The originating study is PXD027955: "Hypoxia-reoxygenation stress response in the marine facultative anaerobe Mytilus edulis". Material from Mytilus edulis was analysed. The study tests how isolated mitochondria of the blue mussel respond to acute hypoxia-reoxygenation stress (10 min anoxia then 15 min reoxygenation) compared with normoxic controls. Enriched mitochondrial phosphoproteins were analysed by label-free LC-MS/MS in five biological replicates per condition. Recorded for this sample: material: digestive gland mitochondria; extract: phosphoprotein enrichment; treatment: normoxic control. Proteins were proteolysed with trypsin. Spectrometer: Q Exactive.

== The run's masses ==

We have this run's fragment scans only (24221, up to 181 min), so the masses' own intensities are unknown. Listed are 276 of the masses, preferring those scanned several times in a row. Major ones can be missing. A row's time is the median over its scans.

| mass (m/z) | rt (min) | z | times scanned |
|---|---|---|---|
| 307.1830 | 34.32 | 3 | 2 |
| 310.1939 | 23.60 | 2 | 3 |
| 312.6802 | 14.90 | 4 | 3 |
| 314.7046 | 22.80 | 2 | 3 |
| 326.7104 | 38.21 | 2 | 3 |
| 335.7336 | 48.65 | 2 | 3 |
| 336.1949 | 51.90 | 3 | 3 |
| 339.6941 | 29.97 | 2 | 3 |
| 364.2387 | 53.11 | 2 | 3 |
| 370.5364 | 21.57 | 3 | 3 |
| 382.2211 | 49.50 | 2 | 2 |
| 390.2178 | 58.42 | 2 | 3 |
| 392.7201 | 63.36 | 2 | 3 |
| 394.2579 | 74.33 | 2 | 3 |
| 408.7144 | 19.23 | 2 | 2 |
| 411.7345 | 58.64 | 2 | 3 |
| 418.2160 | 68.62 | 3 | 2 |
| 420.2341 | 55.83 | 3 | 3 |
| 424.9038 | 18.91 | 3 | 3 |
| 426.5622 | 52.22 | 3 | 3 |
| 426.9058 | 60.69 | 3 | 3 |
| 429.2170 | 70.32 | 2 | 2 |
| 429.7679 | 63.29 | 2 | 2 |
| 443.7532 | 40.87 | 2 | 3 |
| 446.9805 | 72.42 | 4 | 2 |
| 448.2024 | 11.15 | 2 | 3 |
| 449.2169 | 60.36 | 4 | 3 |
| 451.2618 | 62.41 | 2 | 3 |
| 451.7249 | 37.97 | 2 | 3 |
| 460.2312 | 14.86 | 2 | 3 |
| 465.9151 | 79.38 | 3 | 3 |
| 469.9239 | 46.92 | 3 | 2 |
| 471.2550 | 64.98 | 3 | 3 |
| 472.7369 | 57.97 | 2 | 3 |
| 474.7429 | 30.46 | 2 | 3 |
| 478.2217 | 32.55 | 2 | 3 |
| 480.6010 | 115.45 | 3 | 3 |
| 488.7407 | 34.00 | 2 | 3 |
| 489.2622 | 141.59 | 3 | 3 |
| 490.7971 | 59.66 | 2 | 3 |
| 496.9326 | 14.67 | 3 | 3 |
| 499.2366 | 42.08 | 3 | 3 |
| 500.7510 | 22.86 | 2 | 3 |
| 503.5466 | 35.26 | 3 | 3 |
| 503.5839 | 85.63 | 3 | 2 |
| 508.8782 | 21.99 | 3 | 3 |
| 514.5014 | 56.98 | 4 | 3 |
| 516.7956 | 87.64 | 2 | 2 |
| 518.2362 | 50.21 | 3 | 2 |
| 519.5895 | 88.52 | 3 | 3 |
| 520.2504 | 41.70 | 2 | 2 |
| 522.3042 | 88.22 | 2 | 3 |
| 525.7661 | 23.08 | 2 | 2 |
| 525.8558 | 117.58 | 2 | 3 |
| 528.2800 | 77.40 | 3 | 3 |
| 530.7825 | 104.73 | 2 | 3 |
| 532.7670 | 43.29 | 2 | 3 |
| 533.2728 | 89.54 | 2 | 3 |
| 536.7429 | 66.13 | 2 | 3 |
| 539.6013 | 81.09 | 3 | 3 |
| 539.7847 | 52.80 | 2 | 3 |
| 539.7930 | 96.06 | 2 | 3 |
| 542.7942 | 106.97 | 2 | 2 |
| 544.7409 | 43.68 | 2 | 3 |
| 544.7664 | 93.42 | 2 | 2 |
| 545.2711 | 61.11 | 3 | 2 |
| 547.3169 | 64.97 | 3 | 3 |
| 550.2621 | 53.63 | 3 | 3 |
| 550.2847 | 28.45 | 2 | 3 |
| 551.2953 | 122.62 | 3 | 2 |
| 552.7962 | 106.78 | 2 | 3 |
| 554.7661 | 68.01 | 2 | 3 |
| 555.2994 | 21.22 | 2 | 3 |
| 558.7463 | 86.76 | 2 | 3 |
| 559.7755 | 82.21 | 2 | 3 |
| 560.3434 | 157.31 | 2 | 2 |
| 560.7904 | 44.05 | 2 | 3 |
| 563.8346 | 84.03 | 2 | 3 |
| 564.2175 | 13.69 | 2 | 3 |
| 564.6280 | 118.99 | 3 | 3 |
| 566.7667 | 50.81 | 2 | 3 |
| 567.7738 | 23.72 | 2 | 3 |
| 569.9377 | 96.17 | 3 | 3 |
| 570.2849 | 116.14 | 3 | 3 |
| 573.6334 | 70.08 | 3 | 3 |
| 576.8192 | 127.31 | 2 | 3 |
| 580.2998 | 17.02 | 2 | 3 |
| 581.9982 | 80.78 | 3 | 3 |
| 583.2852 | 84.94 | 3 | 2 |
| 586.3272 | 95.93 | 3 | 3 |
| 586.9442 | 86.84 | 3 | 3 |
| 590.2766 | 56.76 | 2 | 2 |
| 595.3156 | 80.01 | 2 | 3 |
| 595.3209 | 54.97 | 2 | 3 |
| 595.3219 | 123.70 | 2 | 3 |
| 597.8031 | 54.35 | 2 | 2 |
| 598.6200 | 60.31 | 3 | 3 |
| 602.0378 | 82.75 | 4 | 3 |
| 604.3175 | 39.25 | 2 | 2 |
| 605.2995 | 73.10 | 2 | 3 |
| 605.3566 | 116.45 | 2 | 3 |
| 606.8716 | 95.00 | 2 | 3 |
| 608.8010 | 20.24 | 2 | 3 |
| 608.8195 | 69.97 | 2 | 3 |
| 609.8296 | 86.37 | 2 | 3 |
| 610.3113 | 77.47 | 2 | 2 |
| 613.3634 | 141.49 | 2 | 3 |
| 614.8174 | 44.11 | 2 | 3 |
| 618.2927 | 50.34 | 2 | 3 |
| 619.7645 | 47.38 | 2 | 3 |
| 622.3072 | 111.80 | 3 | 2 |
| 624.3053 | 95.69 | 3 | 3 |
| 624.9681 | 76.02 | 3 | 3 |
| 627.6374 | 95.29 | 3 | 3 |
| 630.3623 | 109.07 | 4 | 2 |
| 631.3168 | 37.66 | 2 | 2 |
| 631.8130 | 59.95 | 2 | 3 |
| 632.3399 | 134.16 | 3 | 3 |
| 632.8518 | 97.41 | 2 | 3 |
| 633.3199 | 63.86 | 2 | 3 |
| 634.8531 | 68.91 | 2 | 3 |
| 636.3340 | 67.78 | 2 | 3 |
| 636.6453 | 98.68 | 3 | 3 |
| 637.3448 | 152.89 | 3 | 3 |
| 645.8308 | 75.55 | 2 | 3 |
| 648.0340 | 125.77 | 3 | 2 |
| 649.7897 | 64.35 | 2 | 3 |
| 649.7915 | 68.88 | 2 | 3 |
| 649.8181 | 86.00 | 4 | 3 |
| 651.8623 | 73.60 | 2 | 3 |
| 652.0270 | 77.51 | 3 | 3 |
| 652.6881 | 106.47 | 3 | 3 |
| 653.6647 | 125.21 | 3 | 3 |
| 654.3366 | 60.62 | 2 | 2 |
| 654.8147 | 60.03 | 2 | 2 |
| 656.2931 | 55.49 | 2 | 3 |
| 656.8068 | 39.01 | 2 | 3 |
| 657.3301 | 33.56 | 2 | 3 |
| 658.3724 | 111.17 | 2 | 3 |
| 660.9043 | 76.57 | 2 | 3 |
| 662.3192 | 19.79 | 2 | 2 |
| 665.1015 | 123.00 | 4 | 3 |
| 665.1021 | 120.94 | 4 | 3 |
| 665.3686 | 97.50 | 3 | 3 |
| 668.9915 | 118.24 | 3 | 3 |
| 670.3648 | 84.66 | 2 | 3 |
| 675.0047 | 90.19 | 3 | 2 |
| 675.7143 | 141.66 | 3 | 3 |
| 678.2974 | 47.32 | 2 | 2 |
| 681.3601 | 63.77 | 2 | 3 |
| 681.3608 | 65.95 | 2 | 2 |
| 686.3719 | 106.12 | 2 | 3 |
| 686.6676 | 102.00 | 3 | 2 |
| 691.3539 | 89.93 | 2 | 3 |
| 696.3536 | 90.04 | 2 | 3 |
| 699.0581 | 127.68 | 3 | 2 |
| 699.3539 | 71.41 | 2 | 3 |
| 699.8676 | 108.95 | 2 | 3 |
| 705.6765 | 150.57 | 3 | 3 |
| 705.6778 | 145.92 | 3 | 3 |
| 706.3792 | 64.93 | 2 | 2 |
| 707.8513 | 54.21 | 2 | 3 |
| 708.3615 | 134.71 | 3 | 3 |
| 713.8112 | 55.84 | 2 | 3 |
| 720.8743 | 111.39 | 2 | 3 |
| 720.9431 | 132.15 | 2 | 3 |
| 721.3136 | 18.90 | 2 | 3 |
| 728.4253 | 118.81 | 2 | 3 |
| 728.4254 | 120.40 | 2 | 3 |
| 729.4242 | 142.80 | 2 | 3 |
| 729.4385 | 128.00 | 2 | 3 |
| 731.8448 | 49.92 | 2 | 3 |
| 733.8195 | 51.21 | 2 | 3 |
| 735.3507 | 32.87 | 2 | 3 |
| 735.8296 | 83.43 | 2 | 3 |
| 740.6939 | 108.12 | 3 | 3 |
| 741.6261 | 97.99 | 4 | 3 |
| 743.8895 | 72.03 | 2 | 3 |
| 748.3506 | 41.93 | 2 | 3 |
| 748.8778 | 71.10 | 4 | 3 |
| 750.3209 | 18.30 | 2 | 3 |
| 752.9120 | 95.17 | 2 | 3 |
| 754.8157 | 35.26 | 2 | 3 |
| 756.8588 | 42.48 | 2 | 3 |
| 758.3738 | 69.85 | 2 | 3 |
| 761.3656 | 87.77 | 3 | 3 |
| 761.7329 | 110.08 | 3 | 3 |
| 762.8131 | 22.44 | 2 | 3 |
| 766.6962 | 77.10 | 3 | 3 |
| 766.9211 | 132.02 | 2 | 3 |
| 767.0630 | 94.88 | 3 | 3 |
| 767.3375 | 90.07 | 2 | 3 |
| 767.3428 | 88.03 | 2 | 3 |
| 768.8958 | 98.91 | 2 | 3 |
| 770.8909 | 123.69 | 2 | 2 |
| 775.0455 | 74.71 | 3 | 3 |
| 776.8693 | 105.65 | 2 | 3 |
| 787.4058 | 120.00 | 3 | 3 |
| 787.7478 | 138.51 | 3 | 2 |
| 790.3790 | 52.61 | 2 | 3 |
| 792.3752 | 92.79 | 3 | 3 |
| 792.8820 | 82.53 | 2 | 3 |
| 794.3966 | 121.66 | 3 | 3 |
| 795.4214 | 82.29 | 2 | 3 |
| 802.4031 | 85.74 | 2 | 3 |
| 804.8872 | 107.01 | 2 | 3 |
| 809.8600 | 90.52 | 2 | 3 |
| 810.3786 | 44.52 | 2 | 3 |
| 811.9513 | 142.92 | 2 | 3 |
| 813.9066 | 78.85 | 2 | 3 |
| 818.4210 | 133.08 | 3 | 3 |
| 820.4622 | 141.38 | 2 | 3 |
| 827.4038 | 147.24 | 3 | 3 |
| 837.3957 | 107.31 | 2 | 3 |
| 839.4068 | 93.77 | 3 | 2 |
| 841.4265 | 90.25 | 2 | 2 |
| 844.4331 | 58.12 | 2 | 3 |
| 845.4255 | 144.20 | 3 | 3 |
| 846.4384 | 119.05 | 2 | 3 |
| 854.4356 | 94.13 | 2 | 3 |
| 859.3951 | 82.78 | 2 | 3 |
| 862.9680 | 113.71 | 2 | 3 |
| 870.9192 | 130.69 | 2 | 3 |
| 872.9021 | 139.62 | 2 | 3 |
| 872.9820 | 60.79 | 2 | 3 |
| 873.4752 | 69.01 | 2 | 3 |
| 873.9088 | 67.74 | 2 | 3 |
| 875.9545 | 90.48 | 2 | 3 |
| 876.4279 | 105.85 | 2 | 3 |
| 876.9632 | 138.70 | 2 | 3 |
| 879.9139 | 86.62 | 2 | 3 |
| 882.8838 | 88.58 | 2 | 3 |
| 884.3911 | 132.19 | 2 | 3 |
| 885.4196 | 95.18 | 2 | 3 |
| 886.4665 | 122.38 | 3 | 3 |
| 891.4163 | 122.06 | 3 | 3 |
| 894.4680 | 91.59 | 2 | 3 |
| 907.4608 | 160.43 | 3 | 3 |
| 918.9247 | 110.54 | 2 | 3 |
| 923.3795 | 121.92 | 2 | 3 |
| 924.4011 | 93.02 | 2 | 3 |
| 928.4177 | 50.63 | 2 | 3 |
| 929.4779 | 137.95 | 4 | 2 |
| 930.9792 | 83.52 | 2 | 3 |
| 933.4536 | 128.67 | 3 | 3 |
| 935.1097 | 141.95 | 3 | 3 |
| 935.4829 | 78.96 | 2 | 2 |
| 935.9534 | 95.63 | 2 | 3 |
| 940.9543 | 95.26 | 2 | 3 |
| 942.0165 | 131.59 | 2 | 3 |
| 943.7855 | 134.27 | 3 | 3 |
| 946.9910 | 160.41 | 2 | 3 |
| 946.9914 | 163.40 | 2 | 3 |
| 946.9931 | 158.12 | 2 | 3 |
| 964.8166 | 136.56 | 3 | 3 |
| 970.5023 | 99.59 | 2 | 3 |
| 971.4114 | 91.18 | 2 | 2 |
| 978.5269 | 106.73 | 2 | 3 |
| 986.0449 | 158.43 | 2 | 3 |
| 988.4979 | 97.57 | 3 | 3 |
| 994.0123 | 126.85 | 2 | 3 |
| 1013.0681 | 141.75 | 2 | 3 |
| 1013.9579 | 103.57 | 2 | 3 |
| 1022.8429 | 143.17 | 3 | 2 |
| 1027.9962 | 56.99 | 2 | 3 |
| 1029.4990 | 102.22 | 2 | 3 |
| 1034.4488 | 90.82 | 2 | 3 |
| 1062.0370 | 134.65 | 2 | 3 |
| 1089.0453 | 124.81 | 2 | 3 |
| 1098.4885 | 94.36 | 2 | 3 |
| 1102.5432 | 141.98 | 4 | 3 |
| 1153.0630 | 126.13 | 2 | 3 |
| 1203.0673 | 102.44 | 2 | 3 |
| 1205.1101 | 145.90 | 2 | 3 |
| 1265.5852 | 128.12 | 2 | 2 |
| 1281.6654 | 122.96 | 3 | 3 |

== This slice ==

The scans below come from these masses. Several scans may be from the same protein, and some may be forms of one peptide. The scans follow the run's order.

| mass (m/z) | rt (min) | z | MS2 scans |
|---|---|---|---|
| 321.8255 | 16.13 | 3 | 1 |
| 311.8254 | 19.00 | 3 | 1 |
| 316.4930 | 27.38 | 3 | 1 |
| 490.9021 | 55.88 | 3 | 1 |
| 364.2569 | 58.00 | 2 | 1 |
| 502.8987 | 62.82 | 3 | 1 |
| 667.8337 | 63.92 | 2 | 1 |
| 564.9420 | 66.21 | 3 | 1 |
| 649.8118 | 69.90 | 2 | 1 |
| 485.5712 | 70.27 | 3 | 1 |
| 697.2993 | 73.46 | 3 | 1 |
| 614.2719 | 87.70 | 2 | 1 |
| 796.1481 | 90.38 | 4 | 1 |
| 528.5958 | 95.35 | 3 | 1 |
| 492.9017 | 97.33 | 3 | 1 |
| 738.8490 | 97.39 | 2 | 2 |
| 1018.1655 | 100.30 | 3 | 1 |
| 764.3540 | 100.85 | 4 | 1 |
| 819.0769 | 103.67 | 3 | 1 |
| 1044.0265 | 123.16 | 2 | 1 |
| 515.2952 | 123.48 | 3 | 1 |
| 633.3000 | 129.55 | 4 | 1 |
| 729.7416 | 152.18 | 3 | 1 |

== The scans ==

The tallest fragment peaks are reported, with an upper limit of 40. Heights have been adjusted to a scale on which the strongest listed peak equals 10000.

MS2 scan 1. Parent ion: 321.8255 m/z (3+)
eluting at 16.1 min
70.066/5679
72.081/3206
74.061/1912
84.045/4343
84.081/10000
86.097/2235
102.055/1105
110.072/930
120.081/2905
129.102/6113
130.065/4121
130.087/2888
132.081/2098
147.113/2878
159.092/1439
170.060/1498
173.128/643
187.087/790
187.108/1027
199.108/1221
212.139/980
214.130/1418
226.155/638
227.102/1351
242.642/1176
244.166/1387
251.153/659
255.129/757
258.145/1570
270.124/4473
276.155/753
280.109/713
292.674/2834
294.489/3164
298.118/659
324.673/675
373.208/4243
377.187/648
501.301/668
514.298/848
Assignments:
ion	m/z
y1	147.11
y1^2+	74.06
y2	276.16
y3	373.21
y3^2+	187.11
y4	501.30
y4^2+	251.15
y5^2+	324.67
y1-H2O	129.10
y1-NH3	130.09
y2-H2O	258.15
y4-NH3^2+	242.64
y5-CH4SO^2+	292.67
b2-H2O	298.12
a1	102.06
imm. P	70.07
imm. E-H2O	84.05
imm. K-NH3	84.08
imm. W	159.09
Candidate sequences: {"EWM(+15.99)KPEK": "99%"}
Source protein: Aldehyde dehydrogenase (MEDL_233, A0A8S3PSQ1)

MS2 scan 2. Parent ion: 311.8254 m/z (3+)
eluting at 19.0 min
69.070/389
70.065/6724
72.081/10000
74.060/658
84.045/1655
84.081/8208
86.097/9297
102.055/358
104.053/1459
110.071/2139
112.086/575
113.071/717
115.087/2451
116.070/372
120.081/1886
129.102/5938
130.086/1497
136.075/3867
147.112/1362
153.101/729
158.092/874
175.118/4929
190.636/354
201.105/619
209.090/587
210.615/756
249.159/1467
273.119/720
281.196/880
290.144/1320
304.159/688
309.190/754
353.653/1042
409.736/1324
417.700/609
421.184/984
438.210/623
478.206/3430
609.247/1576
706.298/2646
Assignments:
ion	m/z
y1	175.12
y2	290.14
y3	421.18
y4	478.21
y5	609.25
y6	706.30
y6^2+	353.65
y7^2+	417.70
y1-NH3	158.09
y2-NH3	273.12
imm. P	70.07
imm. V	72.08
imm. K-NH3	84.08
imm. M	104.05
imm. R-NH3	112.09
Candidate sequences: {"VKPMGMDR": "99%"}
Source protein: Transgelin (MEDL_50287, A0A8S3UAI8)

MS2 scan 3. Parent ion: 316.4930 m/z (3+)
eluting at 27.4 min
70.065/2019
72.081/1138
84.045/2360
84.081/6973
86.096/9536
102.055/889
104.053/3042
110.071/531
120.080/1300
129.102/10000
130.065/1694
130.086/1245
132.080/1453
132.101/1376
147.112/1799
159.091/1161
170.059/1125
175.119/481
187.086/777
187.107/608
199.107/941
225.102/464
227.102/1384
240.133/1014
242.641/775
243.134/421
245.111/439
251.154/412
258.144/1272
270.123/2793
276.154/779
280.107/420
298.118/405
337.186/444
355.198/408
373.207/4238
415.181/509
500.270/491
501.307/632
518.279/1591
Compared with scan 1, the neutral mass is about 16.00 Da lighter. The peaks in common include that scan's y1, y2, y3, y3^2+ and y4^2+.
Assignments:
ion	m/z
y1	147.11
y2	276.15
y3	373.21
y3^2+	187.11
y4^2+	251.15
y1-H2O	129.10
y1-NH3	130.09
y2-H2O	258.14
y3-H2O	355.20
y4-NH3^2+	242.64
b2-H2O	298.12
a1	102.06
imm. P	70.07
imm. E-H2O	84.05
imm. K-NH3	84.08
imm. M	104.05
imm. W	159.09
Candidate sequences: {"EWMKPEK": "99%"}
Source protein: Aldehyde dehydrogenase (MEDL_233, A0A8S3PSQ1)

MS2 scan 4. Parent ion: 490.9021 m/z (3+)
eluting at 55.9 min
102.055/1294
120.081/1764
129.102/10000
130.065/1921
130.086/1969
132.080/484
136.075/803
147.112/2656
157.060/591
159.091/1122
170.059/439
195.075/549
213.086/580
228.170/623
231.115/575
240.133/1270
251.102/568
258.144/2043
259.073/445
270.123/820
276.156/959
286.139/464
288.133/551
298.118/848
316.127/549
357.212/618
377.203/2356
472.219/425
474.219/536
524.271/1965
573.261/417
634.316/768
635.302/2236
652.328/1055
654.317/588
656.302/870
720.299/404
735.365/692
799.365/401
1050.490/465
Assignments:
ion	m/z
y1	147.11
y2	276.16
y3	377.20
y4	524.27
y5	652.33
y6	799.37
b2	228.17
b3	357.21
b7^2+	474.22
y1-H2O	129.10
y1-NH3	130.09
y2-H2O	258.14
y5-H2O	634.32
y5-NH3	635.30
y6-CH4SO	735.37
y8-CH4SO	1050.49
b5-H2O	654.32
int EW-CO	288.13
int EW-H2O	298.12
int EW	316.13
imm. E	102.06
imm. F	120.08
imm. W	159.09
Candidate sequences: {"VKEWEM(+15.99)QFTEK": "99%"}
Source protein: PGRMC1_2 (MEDL_12809, A0A8S3QME0)

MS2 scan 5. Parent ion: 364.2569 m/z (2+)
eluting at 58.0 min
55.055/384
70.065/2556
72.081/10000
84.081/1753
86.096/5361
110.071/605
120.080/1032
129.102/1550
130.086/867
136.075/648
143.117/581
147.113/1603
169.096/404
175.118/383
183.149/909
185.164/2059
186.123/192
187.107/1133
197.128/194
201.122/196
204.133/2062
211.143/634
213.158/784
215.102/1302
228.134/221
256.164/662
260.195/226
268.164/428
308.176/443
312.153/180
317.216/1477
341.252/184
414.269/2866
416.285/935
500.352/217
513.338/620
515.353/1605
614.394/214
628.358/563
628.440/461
Assignments:
ion	m/z
y1	147.11
y2	260.20
y3	317.22
y4	416.29
y5	515.35
y6	628.44
b2	213.16
y1-H2O	129.10
y1-NH3	130.09
a2	185.16
int VVG	256.16
imm. V	72.08
imm. K-NH3	84.08
imm. L/I	86.10
Candidate sequences: {"VLVVGLK": "98%"}
Source protein: sphinganine-1-phosphate aldolase (MEDL_47335, A0A8S3TMJ5)

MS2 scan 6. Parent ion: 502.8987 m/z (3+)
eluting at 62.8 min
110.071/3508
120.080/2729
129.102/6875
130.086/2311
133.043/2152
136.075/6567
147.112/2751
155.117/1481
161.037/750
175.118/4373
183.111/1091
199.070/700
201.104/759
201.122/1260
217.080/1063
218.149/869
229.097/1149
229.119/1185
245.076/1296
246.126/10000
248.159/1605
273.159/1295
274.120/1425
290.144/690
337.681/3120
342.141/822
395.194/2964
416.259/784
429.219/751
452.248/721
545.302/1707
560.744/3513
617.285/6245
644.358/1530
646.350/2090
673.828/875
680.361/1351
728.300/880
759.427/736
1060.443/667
Assignments:
ion	m/z
y1	175.12
y2	290.14
y4^2+	273.16
y5^2+	337.68
y6^2+	395.19
y9^2+	560.74
y10^2+	617.29
y11^2+	673.83
b2	274.12
y3-NH3	429.22
a1	133.04
a2	246.13
int DT-H2O	199.07
int LD-CO	201.12
int DT	217.08
int LD	229.12
int DE	245.08
Candidate sequences: {"C(+57.02)LLDTDDEVRDR": "99%"}
Source protein: Coatomer subunit gamma (MEDL_9905, A0A8S3QIL6)

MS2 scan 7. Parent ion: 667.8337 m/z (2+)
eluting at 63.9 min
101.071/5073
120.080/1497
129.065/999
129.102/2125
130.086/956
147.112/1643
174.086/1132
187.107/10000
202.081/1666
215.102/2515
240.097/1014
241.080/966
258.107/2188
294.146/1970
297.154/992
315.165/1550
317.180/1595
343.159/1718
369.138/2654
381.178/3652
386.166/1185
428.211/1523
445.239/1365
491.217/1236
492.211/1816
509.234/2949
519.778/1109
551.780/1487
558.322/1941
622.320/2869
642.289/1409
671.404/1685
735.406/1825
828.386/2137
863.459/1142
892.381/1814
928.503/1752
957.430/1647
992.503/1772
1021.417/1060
Assignments:
ion	m/z
y1	147.11
y2	294.15
y3	381.18
y4	509.23
y5	622.32
y6	735.41
y7	863.46
y8	992.50
b2	215.10
b3	343.16
y1-H2O	129.10
y1-NH3	130.09
y3-CH4SO	317.18
y4-CH4SO	445.24
y4-NH3	492.21
y5-CH4SO	558.32
y6-CH4SO	671.40
y8-CH4SO	928.50
y9-H2O^2+	551.78
a2	187.11
a3	315.17
int QE-H2O	240.10
int QE	258.11
int QEQ	386.17
imm. Q	101.07
Candidate sequences: {"DVQEQLIQSM(+15.99)K": "99%"}
Source protein: Aldehyde dehydrogenase (MEDL_233, A0A8S3PSQ1)

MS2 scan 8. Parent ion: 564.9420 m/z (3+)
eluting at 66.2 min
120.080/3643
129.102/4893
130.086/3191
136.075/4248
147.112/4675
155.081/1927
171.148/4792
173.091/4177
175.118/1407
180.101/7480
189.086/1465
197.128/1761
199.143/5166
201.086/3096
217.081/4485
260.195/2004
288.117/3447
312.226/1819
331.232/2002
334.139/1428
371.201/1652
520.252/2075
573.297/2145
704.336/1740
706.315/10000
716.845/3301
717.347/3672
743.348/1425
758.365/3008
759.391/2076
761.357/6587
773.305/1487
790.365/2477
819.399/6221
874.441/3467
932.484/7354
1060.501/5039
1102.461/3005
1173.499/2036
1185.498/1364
Assignments:
ion	m/z
y1	147.11
y2	260.20
y3	331.23
y12^2+	716.85
y13^2+	790.37
y1-H2O	129.10
y1-NH3	130.09
y13-CH4SO^2+	758.37
b2-CH4SO	197.13
y12^2+ 13C	717.35
Candidate sequences: {"LM(+15.99)DENREEITDALK": "90%"}
Source protein: Aldehyde dehydrogenase (MEDL_233, A0A8S3PSQ1)

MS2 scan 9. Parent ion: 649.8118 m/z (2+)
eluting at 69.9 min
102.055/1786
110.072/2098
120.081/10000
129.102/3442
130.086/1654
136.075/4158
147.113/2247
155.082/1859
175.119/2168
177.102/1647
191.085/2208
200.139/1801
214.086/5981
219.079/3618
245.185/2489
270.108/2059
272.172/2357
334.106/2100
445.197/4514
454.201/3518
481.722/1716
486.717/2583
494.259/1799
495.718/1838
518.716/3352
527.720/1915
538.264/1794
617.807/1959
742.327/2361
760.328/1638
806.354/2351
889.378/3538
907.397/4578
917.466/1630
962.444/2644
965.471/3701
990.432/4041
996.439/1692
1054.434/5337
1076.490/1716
Assignments:
ion	m/z
y2	245.19
b6	806.35
b7	907.40
b7^2+	454.20
b8	1054.43
b8^2+	527.72
b7-H2O	889.38
b7-H2O^2+	445.20
b8-CH4SO	990.43
b8-H2O^2+	518.72
p-CH4SO^2+	617.81
imm. E	102.06
imm. F	120.08
Candidate sequences: {"FM(+15.99)ERPETM(+15.99)LL": "90%"}
Source protein: Acetyltransferase component of pyruvate dehydrogenase complex (MEDL_46351, A0A8S3TJ82)

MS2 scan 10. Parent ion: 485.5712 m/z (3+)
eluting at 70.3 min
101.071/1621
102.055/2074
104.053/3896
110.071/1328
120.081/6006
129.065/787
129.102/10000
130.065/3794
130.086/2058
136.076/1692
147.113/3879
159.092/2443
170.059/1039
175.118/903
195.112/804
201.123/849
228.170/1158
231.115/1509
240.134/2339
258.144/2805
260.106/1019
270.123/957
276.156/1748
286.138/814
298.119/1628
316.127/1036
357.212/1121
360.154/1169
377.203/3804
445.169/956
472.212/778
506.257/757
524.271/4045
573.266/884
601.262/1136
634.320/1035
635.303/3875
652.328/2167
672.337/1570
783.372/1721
Against scan 4, this peptide measures about 15.99 Da lighter. Shared peaks include scan 4's b2, b3, y1, y2, y3, y4 and y5. Shifted by that mass: scan 4's y6 to 783.37.
Assignments:
ion	m/z
y1	147.11
y2	276.16
y3	377.20
y4	524.27
y5	652.33
y6	783.37
b2	228.17
b3	357.21
b5	672.34
y1-H2O	129.10
y1-NH3	130.09
y2-H2O	258.14
y4-H2O	506.26
y5-H2O	634.32
y5-NH3	635.30
int MQ	260.11
int EW-H2O	298.12
int EW	316.13
int EWE	445.17
int KEWE	573.27
imm. Q	101.07
imm. E	102.06
imm. M	104.05
imm. F	120.08
imm. W	159.09
Candidate sequences: {"VKEWEMQFTEK": "99%"}
Source protein: PGRMC1_2 (MEDL_12809, A0A8S3QME0)

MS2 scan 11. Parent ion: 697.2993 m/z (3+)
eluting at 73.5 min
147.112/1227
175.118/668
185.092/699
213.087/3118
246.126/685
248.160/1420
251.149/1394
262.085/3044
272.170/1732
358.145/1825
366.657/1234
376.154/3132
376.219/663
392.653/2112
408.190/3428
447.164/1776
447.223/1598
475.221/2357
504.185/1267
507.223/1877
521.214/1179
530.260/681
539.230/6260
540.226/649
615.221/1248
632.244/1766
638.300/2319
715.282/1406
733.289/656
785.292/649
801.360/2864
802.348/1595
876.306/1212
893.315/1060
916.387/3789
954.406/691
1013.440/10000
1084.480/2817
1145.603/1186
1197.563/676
Assignments:
ion	m/z
y1	147.11
y2	248.16
y3	408.19
y4	539.23
y5	638.30
y6	801.36
y7	916.39
y8	1013.44
y8^2+	507.22
y9	1084.48
y10	1197.56
b2	262.09
b4	447.16
b5	504.19
b6	632.24
b7	733.29
b8	893.32
y4-H2O	521.21
b6-NH3	615.22
b7-H2O	715.28
int PD-CO	185.09
int PD	213.09
int PDYV	475.22
Candidate sequences: {"TC(+57.02)NAGQTC(+57.02)IAPDYVMC(+57.02)TK": "99%"}
Source protein: Aldehyde dehydrogenase (MEDL_233, A0A8S3PSQ1)

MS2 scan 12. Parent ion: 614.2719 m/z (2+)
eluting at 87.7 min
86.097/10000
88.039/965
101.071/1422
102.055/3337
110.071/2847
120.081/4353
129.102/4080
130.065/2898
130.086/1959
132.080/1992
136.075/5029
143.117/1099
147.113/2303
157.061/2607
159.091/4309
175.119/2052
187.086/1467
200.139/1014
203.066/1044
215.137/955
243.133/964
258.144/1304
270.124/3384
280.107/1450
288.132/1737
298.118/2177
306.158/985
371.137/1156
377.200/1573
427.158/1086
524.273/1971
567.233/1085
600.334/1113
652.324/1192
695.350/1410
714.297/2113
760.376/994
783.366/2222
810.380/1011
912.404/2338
Relative to scan 10, this peptide measures about 227.16 Da lighter. Shared peaks include scan 10's y1, y3, y4, y5 and y6.
Assignments:
ion	m/z
y1	147.11
y3	377.20
y4	524.27
y5	652.32
y6	783.37
y7	912.40
y1-H2O	129.10
y1-NH3	130.09
y2-H2O	258.14
b2-H2O	298.12
b3-H2O	427.16
a1	102.06
a2	288.13
imm. Q	101.07
imm. F	120.08
imm. W	159.09
Candidate sequences: {"EWEMQFTEK": "99%"}
Source protein: PGRMC1_2 (MEDL_12809, A0A8S3QME0)

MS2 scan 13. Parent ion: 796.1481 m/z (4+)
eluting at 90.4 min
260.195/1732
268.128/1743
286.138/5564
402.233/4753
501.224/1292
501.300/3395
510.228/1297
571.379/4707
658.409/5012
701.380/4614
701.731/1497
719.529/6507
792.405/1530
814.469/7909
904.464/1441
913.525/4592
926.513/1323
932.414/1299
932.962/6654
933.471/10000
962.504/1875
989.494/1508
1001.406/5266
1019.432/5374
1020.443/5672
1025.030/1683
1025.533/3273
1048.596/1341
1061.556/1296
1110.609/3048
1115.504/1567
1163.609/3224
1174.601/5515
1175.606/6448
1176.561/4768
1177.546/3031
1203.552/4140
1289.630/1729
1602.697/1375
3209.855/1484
Assignments:
ion	m/z
y2	260.20
y5	571.38
y6	658.41
y9	1048.60
y10	1163.61
y16^2+	904.46
y17^2+	932.96
y18^2+	989.49
y19^2+	1025.03
b8	932.41
b9	1019.43
b9^2+	510.23
b11	1203.55
b9-H2O^2+	501.22
b10-NH3	1115.50
int SPT-H2O	268.13
int SPT	286.14
y17^2+ 13C	933.47
b9 13C	1020.44
y19^2+ 13C	1025.53
Candidate sequences: {"KMIDSNQDSIAIGGDTNEKDNYISPTILK via the M+1 peak": "90%"}
Source protein: Aldehyde dehydrogenase (MEDL_233, A0A8S3PSQ1)

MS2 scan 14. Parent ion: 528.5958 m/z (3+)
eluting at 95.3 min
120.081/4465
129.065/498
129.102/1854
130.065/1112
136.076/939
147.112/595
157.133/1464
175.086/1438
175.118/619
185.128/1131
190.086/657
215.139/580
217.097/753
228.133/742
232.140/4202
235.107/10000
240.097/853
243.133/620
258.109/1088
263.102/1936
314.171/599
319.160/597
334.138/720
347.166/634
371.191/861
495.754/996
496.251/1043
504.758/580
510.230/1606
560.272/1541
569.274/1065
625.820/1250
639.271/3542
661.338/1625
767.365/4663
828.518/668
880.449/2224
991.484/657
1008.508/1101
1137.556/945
Assignments:
ion	m/z
y1	175.12
y2	232.14
y3	347.17
y4	510.23
y5	639.27
y6	767.37
y7	880.45
y8	1008.51
y8^2+	504.76
y9	1137.56
y9^2+	569.27
y10^2+	625.82
y11^2+	661.34
b2	263.10
b3	334.14
y8-NH3	991.48
y8-H2O^2+	495.75
y9-H2O^2+	560.27
a2	235.11
int AL-CO	157.13
int AL	185.13
int LE-CO	215.14
int EQ-H2O	240.10
int LE	243.13
int EQ	258.11
int ALE	314.17
int LEQ	371.19
imm. F	120.08
imm. Y	136.08
y8-H2O^2+ 13C	496.25
Candidate sequences: {"DFALEQLKEYDGR": "99%"}
Source protein: PGRMC1_2 (MEDL_12809, A0A8S3QME0)

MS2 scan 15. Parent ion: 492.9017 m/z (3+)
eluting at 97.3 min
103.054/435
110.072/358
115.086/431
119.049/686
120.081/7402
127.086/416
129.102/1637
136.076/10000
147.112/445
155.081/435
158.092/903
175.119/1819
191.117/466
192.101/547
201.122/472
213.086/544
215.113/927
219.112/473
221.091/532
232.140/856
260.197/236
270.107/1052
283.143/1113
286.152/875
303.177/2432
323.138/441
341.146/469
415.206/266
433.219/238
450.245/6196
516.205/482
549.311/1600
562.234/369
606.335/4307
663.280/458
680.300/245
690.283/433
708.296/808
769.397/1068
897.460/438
Assignments:
ion	m/z
y1	175.12
y2	232.14
y3	303.18
y4	450.25
y5	549.31
y6	606.34
y7	769.40
y9	897.46
b7	708.30
y1-NH3	158.09
y2-NH3	215.11
y3-NH3	286.15
y4-NH3	433.22
b5-H2O	562.23
b7-H2O	690.28
a2	283.14
a7	680.30
int GP-CO	127.09
int GP	155.08
int FA-CO	191.12
int PD	213.09
int FA	219.11
int YG	221.09
int GPD	270.11
int PDGA	341.15
imm. F	120.08
imm. Y	136.08
Candidate sequences: {"FYGPDGAYGVFAGR": "99%"}
Source protein: PGRMC1_2 (MEDL_12809, A0A8S3QME0)

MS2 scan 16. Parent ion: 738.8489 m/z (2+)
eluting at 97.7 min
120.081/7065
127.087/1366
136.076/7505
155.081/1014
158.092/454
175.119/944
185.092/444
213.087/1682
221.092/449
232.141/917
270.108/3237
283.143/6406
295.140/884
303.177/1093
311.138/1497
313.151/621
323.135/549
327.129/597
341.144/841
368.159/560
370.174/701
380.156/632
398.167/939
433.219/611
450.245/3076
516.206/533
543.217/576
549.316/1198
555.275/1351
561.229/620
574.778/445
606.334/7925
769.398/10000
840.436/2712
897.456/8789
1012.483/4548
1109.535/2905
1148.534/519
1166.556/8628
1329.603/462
The same neutral mass as scan 15, in a different charge state and at about the same time. Shared peaks include scan 15's y1, y2, y3, y4, y5, y6, y7 and y9.
Assignments:
ion	m/z
y1	175.12
y2	232.14
y3	303.18
y4	450.25
y5	549.32
y6	606.33
y7	769.40
y8	840.44
y9	897.46
y10	1012.48
y11	1109.54
y11^2+	555.28
y12	1166.56
b2	311.14
b3	368.16
y1-NH3	158.09
y4-NH3	433.22
y12-H2O^2+	574.78
a2	283.14
int GP-CO	127.09
int GP	155.08
int PD-CO	185.09
int PD	213.09
int YG	221.09
int GPD	270.11
int GPDG	327.13
int PDGA	341.14
int PDGAYG	561.23
imm. F	120.08
imm. Y	136.08
Candidate sequences: {"FYGPDGAYGVFAGR": "99%"}
Source protein: PGRMC1_2 (MEDL_12809, A0A8S3QME0)

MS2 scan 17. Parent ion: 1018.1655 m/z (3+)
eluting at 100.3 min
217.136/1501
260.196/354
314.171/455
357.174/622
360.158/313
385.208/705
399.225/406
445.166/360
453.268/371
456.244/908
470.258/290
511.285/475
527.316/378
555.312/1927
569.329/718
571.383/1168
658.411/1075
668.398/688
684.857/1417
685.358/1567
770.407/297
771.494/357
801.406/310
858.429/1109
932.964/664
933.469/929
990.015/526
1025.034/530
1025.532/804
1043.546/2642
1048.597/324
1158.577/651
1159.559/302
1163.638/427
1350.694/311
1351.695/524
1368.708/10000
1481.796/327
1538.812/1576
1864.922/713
Assignments:
ion	m/z
y2	260.20
y5	571.38
y6	658.41
y7	771.49
y9	1048.60
y17	1864.92
y17^2+	932.96
y19^2+	1025.03
b3	360.16
a2	217.14
y17^2+ 13C	933.47
y19^2+ 13C	1025.53
Candidate sequences: {"MIDSNQDSIAIGGDTNEKDNYISPTILK": "90%"}
Source protein: Aldehyde dehydrogenase (MEDL_233, A0A8S3PSQ1)

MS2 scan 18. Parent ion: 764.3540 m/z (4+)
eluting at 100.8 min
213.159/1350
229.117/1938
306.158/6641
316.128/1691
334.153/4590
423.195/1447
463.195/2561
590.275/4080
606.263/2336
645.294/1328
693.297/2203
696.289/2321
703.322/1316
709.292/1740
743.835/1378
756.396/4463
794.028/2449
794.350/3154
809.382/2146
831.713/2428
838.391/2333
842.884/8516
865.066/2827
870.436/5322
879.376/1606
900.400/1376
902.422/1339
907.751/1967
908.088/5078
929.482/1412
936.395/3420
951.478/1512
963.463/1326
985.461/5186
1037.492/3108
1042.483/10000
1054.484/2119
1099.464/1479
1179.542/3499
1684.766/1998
Assignments:
ion	m/z
y6	756.40
y7	870.44
y8	985.46
y9	1042.48
y10	1179.54
y10^2+	590.28
y13^2+	743.84
y14^2+	794.35
y15	1684.77
y15^2+	842.88
y16^2+	900.40
y22^3+	794.03
y23^3+	831.71
y25^3+	907.75
b2	334.15
b3	463.20
a2	306.16
int VI	213.16
int EV	229.12
int WE	316.13
int HGID	423.20
y25^3+ 13C	908.09
Candidate sequences: {"FWEVISGEHGIDPTGSYHGDNPNQLER": "99%"}
Source protein: Tubulin beta chain (MEDL_33024, A0A8S3SMX0)

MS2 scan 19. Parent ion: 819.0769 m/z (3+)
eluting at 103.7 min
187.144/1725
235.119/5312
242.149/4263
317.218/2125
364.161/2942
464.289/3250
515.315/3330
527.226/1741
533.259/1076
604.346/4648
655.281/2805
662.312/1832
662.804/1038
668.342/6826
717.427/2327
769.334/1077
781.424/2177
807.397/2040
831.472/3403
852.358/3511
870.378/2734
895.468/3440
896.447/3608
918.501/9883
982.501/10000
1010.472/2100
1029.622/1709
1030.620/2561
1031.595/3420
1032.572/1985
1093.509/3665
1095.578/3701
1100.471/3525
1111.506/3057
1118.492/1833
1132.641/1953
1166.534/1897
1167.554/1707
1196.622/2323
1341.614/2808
Assignments:
ion	m/z
y3	317.22
y4	464.29
y6	668.34
y7	781.42
y8	895.47
y9	982.50
y10	1095.58
y11	1196.62
b2	242.15
b9	1010.47
b10	1111.51
y6-CH4SO	604.35
y7-CH4SO	717.43
y8-CH4SO	831.47
y9-CH4SO	918.50
y11-CH4SO	1132.64
b10-H2O	1093.51
b12-H2O	1341.61
int PHE	364.16
int PHEY	527.23
int PHEYQ	655.28
Candidate sequences: {"LQPHEYQGGTFTISNLGM(+15.99)FGIK via the M+1 peak": "99%"}
Source protein: Acetyltransferase component of pyruvate dehydrogenase complex (MEDL_46351, A0A8S3TJ82)

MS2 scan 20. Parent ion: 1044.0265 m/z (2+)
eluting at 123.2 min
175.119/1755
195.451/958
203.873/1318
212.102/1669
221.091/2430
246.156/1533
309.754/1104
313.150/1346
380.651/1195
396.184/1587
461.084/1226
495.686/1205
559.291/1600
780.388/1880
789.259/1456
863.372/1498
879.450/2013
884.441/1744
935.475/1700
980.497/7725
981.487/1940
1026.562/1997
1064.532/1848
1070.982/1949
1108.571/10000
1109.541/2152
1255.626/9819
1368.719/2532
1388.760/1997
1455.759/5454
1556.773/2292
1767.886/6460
Assignments:
ion	m/z
y1	175.12
y2	246.16
y6	780.39
y7	879.45
y8	980.50
y9	1108.57
y10	1255.63
y11	1368.72
y12	1455.76
y13	1556.77
y15	1767.89
y15^2+	884.44
b2	221.09
int PN	212.10
int PNT	313.15
Candidate sequences: {"YGVPNTSLFQTVELYEAR": "99%"}
Source protein: Transgelin (MEDL_50287, A0A8S3UAI8)

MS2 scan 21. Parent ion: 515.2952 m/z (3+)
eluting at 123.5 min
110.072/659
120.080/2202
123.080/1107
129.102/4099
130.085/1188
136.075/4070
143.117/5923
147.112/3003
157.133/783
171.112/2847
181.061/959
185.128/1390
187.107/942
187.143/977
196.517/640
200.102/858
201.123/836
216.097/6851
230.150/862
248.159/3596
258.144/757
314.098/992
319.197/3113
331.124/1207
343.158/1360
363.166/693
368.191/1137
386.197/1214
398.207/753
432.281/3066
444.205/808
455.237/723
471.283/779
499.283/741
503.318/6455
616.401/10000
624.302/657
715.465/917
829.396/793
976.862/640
Assignments:
ion	m/z
y1	147.11
y2	248.16
y3	319.20
y4	432.28
y5	503.32
y6	616.40
y7	715.47
b2	171.11
b3	258.14
b4	386.20
b5	499.28
b8	829.40
y1-H2O	129.10
y1-NH3	130.09
b4-H2O	368.19
a2	143.12
a3	230.15
int LA-CO	157.13
int LA	185.13
int LS	201.12
int SQ	216.10
int SQD	331.12
int QDV	343.16
int ISQD	444.21
Candidate sequences: {"GLSQISQDVLALATK": "99%"}
Source protein: Acetyltransferase component of pyruvate dehydrogenase complex (MEDL_46351, A0A8S3TJ82)

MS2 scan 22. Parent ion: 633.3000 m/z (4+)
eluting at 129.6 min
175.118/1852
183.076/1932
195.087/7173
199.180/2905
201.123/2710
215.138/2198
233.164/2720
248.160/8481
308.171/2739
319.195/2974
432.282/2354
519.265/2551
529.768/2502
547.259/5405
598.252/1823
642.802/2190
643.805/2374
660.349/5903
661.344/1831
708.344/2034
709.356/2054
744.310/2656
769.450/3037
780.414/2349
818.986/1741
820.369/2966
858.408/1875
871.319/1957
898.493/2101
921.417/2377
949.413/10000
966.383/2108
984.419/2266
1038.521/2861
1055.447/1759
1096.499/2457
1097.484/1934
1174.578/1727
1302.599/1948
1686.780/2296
Assignments:
ion	m/z
y2	248.16
y3	319.20
y4	432.28
y7	769.45
y8	898.49
y9^2+	529.77
y11	1302.60
y12^2+	708.34
y11-H2O^2+	642.80
b2-H2O	183.08
b6-H2O	547.26
b7-H2O	660.35
b8-H2O	820.37
b10-H2O	1096.50
int GH	195.09
int TV	201.12
int LGH	308.17
Candidate sequences: {"EAGLGHLC(+57.02)EFIEDC(+57.02)EHTVLATK via the M+1 peak": "90%"}
Source protein: Coatomer subunit gamma (MEDL_9905, A0A8S3QIL6)

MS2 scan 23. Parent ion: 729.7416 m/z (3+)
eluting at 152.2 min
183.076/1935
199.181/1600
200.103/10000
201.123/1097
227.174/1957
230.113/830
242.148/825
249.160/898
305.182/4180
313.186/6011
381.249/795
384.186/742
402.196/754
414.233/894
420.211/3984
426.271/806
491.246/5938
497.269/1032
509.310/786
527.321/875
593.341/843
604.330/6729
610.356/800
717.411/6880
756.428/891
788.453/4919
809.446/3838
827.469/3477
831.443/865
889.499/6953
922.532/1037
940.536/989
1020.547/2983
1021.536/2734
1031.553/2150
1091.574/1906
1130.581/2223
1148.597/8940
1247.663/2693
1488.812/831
Assignments:
ion	m/z
y3	305.18
y4	420.21
y5	491.25
y6	604.33
y7	717.41
y8	788.45
y9	889.50
y10	1020.55
y11	1091.57
y12	1148.60
y13	1247.66
y16	1488.81
b2	200.10
b3	313.19
b4	426.27
b5	527.32
b8	756.43
b9	827.47
b10	940.54
y2-NH3	201.12
y4-H2O	402.20
y12-H2O	1130.58
b2-NH3	183.08
b5-H2O	509.31
b9-H2O	809.45
b10-H2O	922.53
int LL-CO	199.18
int LL	227.17
int ATG	230.11
int QL	242.15
Candidate sequences: {"AQLLTATGALVGAMTALLADSAK": "99%"}
Source protein: SLC39A13 (MEDL_54145, A0A8S3UEK4)

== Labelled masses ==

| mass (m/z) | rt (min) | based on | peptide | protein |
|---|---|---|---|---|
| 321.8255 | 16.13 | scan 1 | EWM(+15.99)KPEK | Aldehyde dehydrogenase (A0A8S3PSQ1) |
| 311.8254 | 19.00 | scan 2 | VKPMGMDR | Transgelin (A0A8S3UAI8) |
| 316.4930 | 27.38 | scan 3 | EWMKPEK | Aldehyde dehydrogenase (A0A8S3PSQ1) |
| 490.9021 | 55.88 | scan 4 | VKEWEM(+15.99)QFTEK | PGRMC1_2 (A0A8S3QME0) |
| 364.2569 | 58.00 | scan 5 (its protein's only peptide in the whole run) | VLVVGLK | sphinganine-1-phosphate aldolase (A0A8S3TMJ5) (rests on one peptide) |
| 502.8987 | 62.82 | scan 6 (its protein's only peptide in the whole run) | C(+57.02)LLDTDDEVRDR | Coatomer subunit gamma (A0A8S3QIL6) (rests on one peptide) |
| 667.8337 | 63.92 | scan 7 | DVQEQLIQSM(+15.99)K | Aldehyde dehydrogenase (A0A8S3PSQ1) |
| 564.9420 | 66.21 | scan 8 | LM(+15.99)DENREEITDALK | Aldehyde dehydrogenase (A0A8S3PSQ1) |
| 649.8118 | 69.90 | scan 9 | FM(+15.99)ERPETM(+15.99)LL | Acetyltransferase component of pyruvate dehydrogenase complex (A0A8S3TJ82) |
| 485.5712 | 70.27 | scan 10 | VKEWEMQFTEK | PGRMC1_2 (A0A8S3QME0) |
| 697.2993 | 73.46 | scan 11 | TC(+57.02)NAGQTC(+57.02)IAPDYVMC(+57.02)TK | Aldehyde dehydrogenase (A0A8S3PSQ1) |
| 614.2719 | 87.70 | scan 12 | EWEMQFTEK | PGRMC1_2 (A0A8S3QME0) |
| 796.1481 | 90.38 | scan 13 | KMIDSNQDSIAIGGDTNEKDNYISPTILK via the M+1 peak | Aldehyde dehydrogenase (A0A8S3PSQ1) |
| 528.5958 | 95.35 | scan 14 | DFALEQLKEYDGR | PGRMC1_2 (A0A8S3QME0) |
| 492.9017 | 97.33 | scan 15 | FYGPDGAYGVFAGR | PGRMC1_2 (A0A8S3QME0) |
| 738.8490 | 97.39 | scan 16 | FYGPDGAYGVFAGR | PGRMC1_2 (A0A8S3QME0) |
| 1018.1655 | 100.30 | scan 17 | MIDSNQDSIAIGGDTNEKDNYISPTILK | Aldehyde dehydrogenase (A0A8S3PSQ1) |
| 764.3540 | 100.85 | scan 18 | FWEVISGEHGIDPTGSYHGDNPNQLER | Tubulin beta chain (A0A8S3SMX0) |
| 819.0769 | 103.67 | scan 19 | LQPHEYQGGTFTISNLGM(+15.99)FGIK via the M+1 peak | Acetyltransferase component of pyruvate dehydrogenase complex (A0A8S3TJ82) |
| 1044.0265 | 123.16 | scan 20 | YGVPNTSLFQTVELYEAR | Transgelin (A0A8S3UAI8) |
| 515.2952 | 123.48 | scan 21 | GLSQISQDVLALATK | Acetyltransferase component of pyruvate dehydrogenase complex (A0A8S3TJ82) |
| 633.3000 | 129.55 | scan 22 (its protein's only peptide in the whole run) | EAGLGHLC(+57.02)EFIEDC(+57.02)EHTVLATK via the M+1 peak | Coatomer subunit gamma (A0A8S3QIL6) (rests on one peptide) |
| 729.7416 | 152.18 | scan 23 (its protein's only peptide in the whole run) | AQLLTATGALVGAMTALLADSAK | SLC39A13 (A0A8S3UEK4) (rests on one peptide) |

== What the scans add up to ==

- Scans 1, 3, 7, 8, 11, 13 and 17: 6 peptides of Aldehyde dehydrogenase (MEDL_233, A0A8S3PSQ1). These scans cover residues 36-49, 80-86, 276-304 and 328-356 of its 532 residues.
- Scans 2 and 20: 2 peptides of Transgelin (MEDL_50287, A0A8S3UAI8). These scans cover residues 5-12 and 137-154 of its 431 residues.
- Scans 4, 10, 12, 14, 15 and 16: 4 peptides of PGRMC1_2 (MEDL_12809, A0A8S3QME0). These scans cover residues 65-77, 100-113 and 147-157 of its 193 residues.
- Scans 6 and 22: 2 peptides of Coatomer subunit gamma (MEDL_9905, A0A8S3QIL6). These scans cover residues 433-454 and 516-527 of its 874 residues.
- Scans 9, 19 and 21: 3 peptides of Acetyltransferase component of pyruvate dehydrogenase complex (MEDL_46351, A0A8S3TJ82). These scans cover residues 385-399, 405-426 and 486-495 of its 495 residues.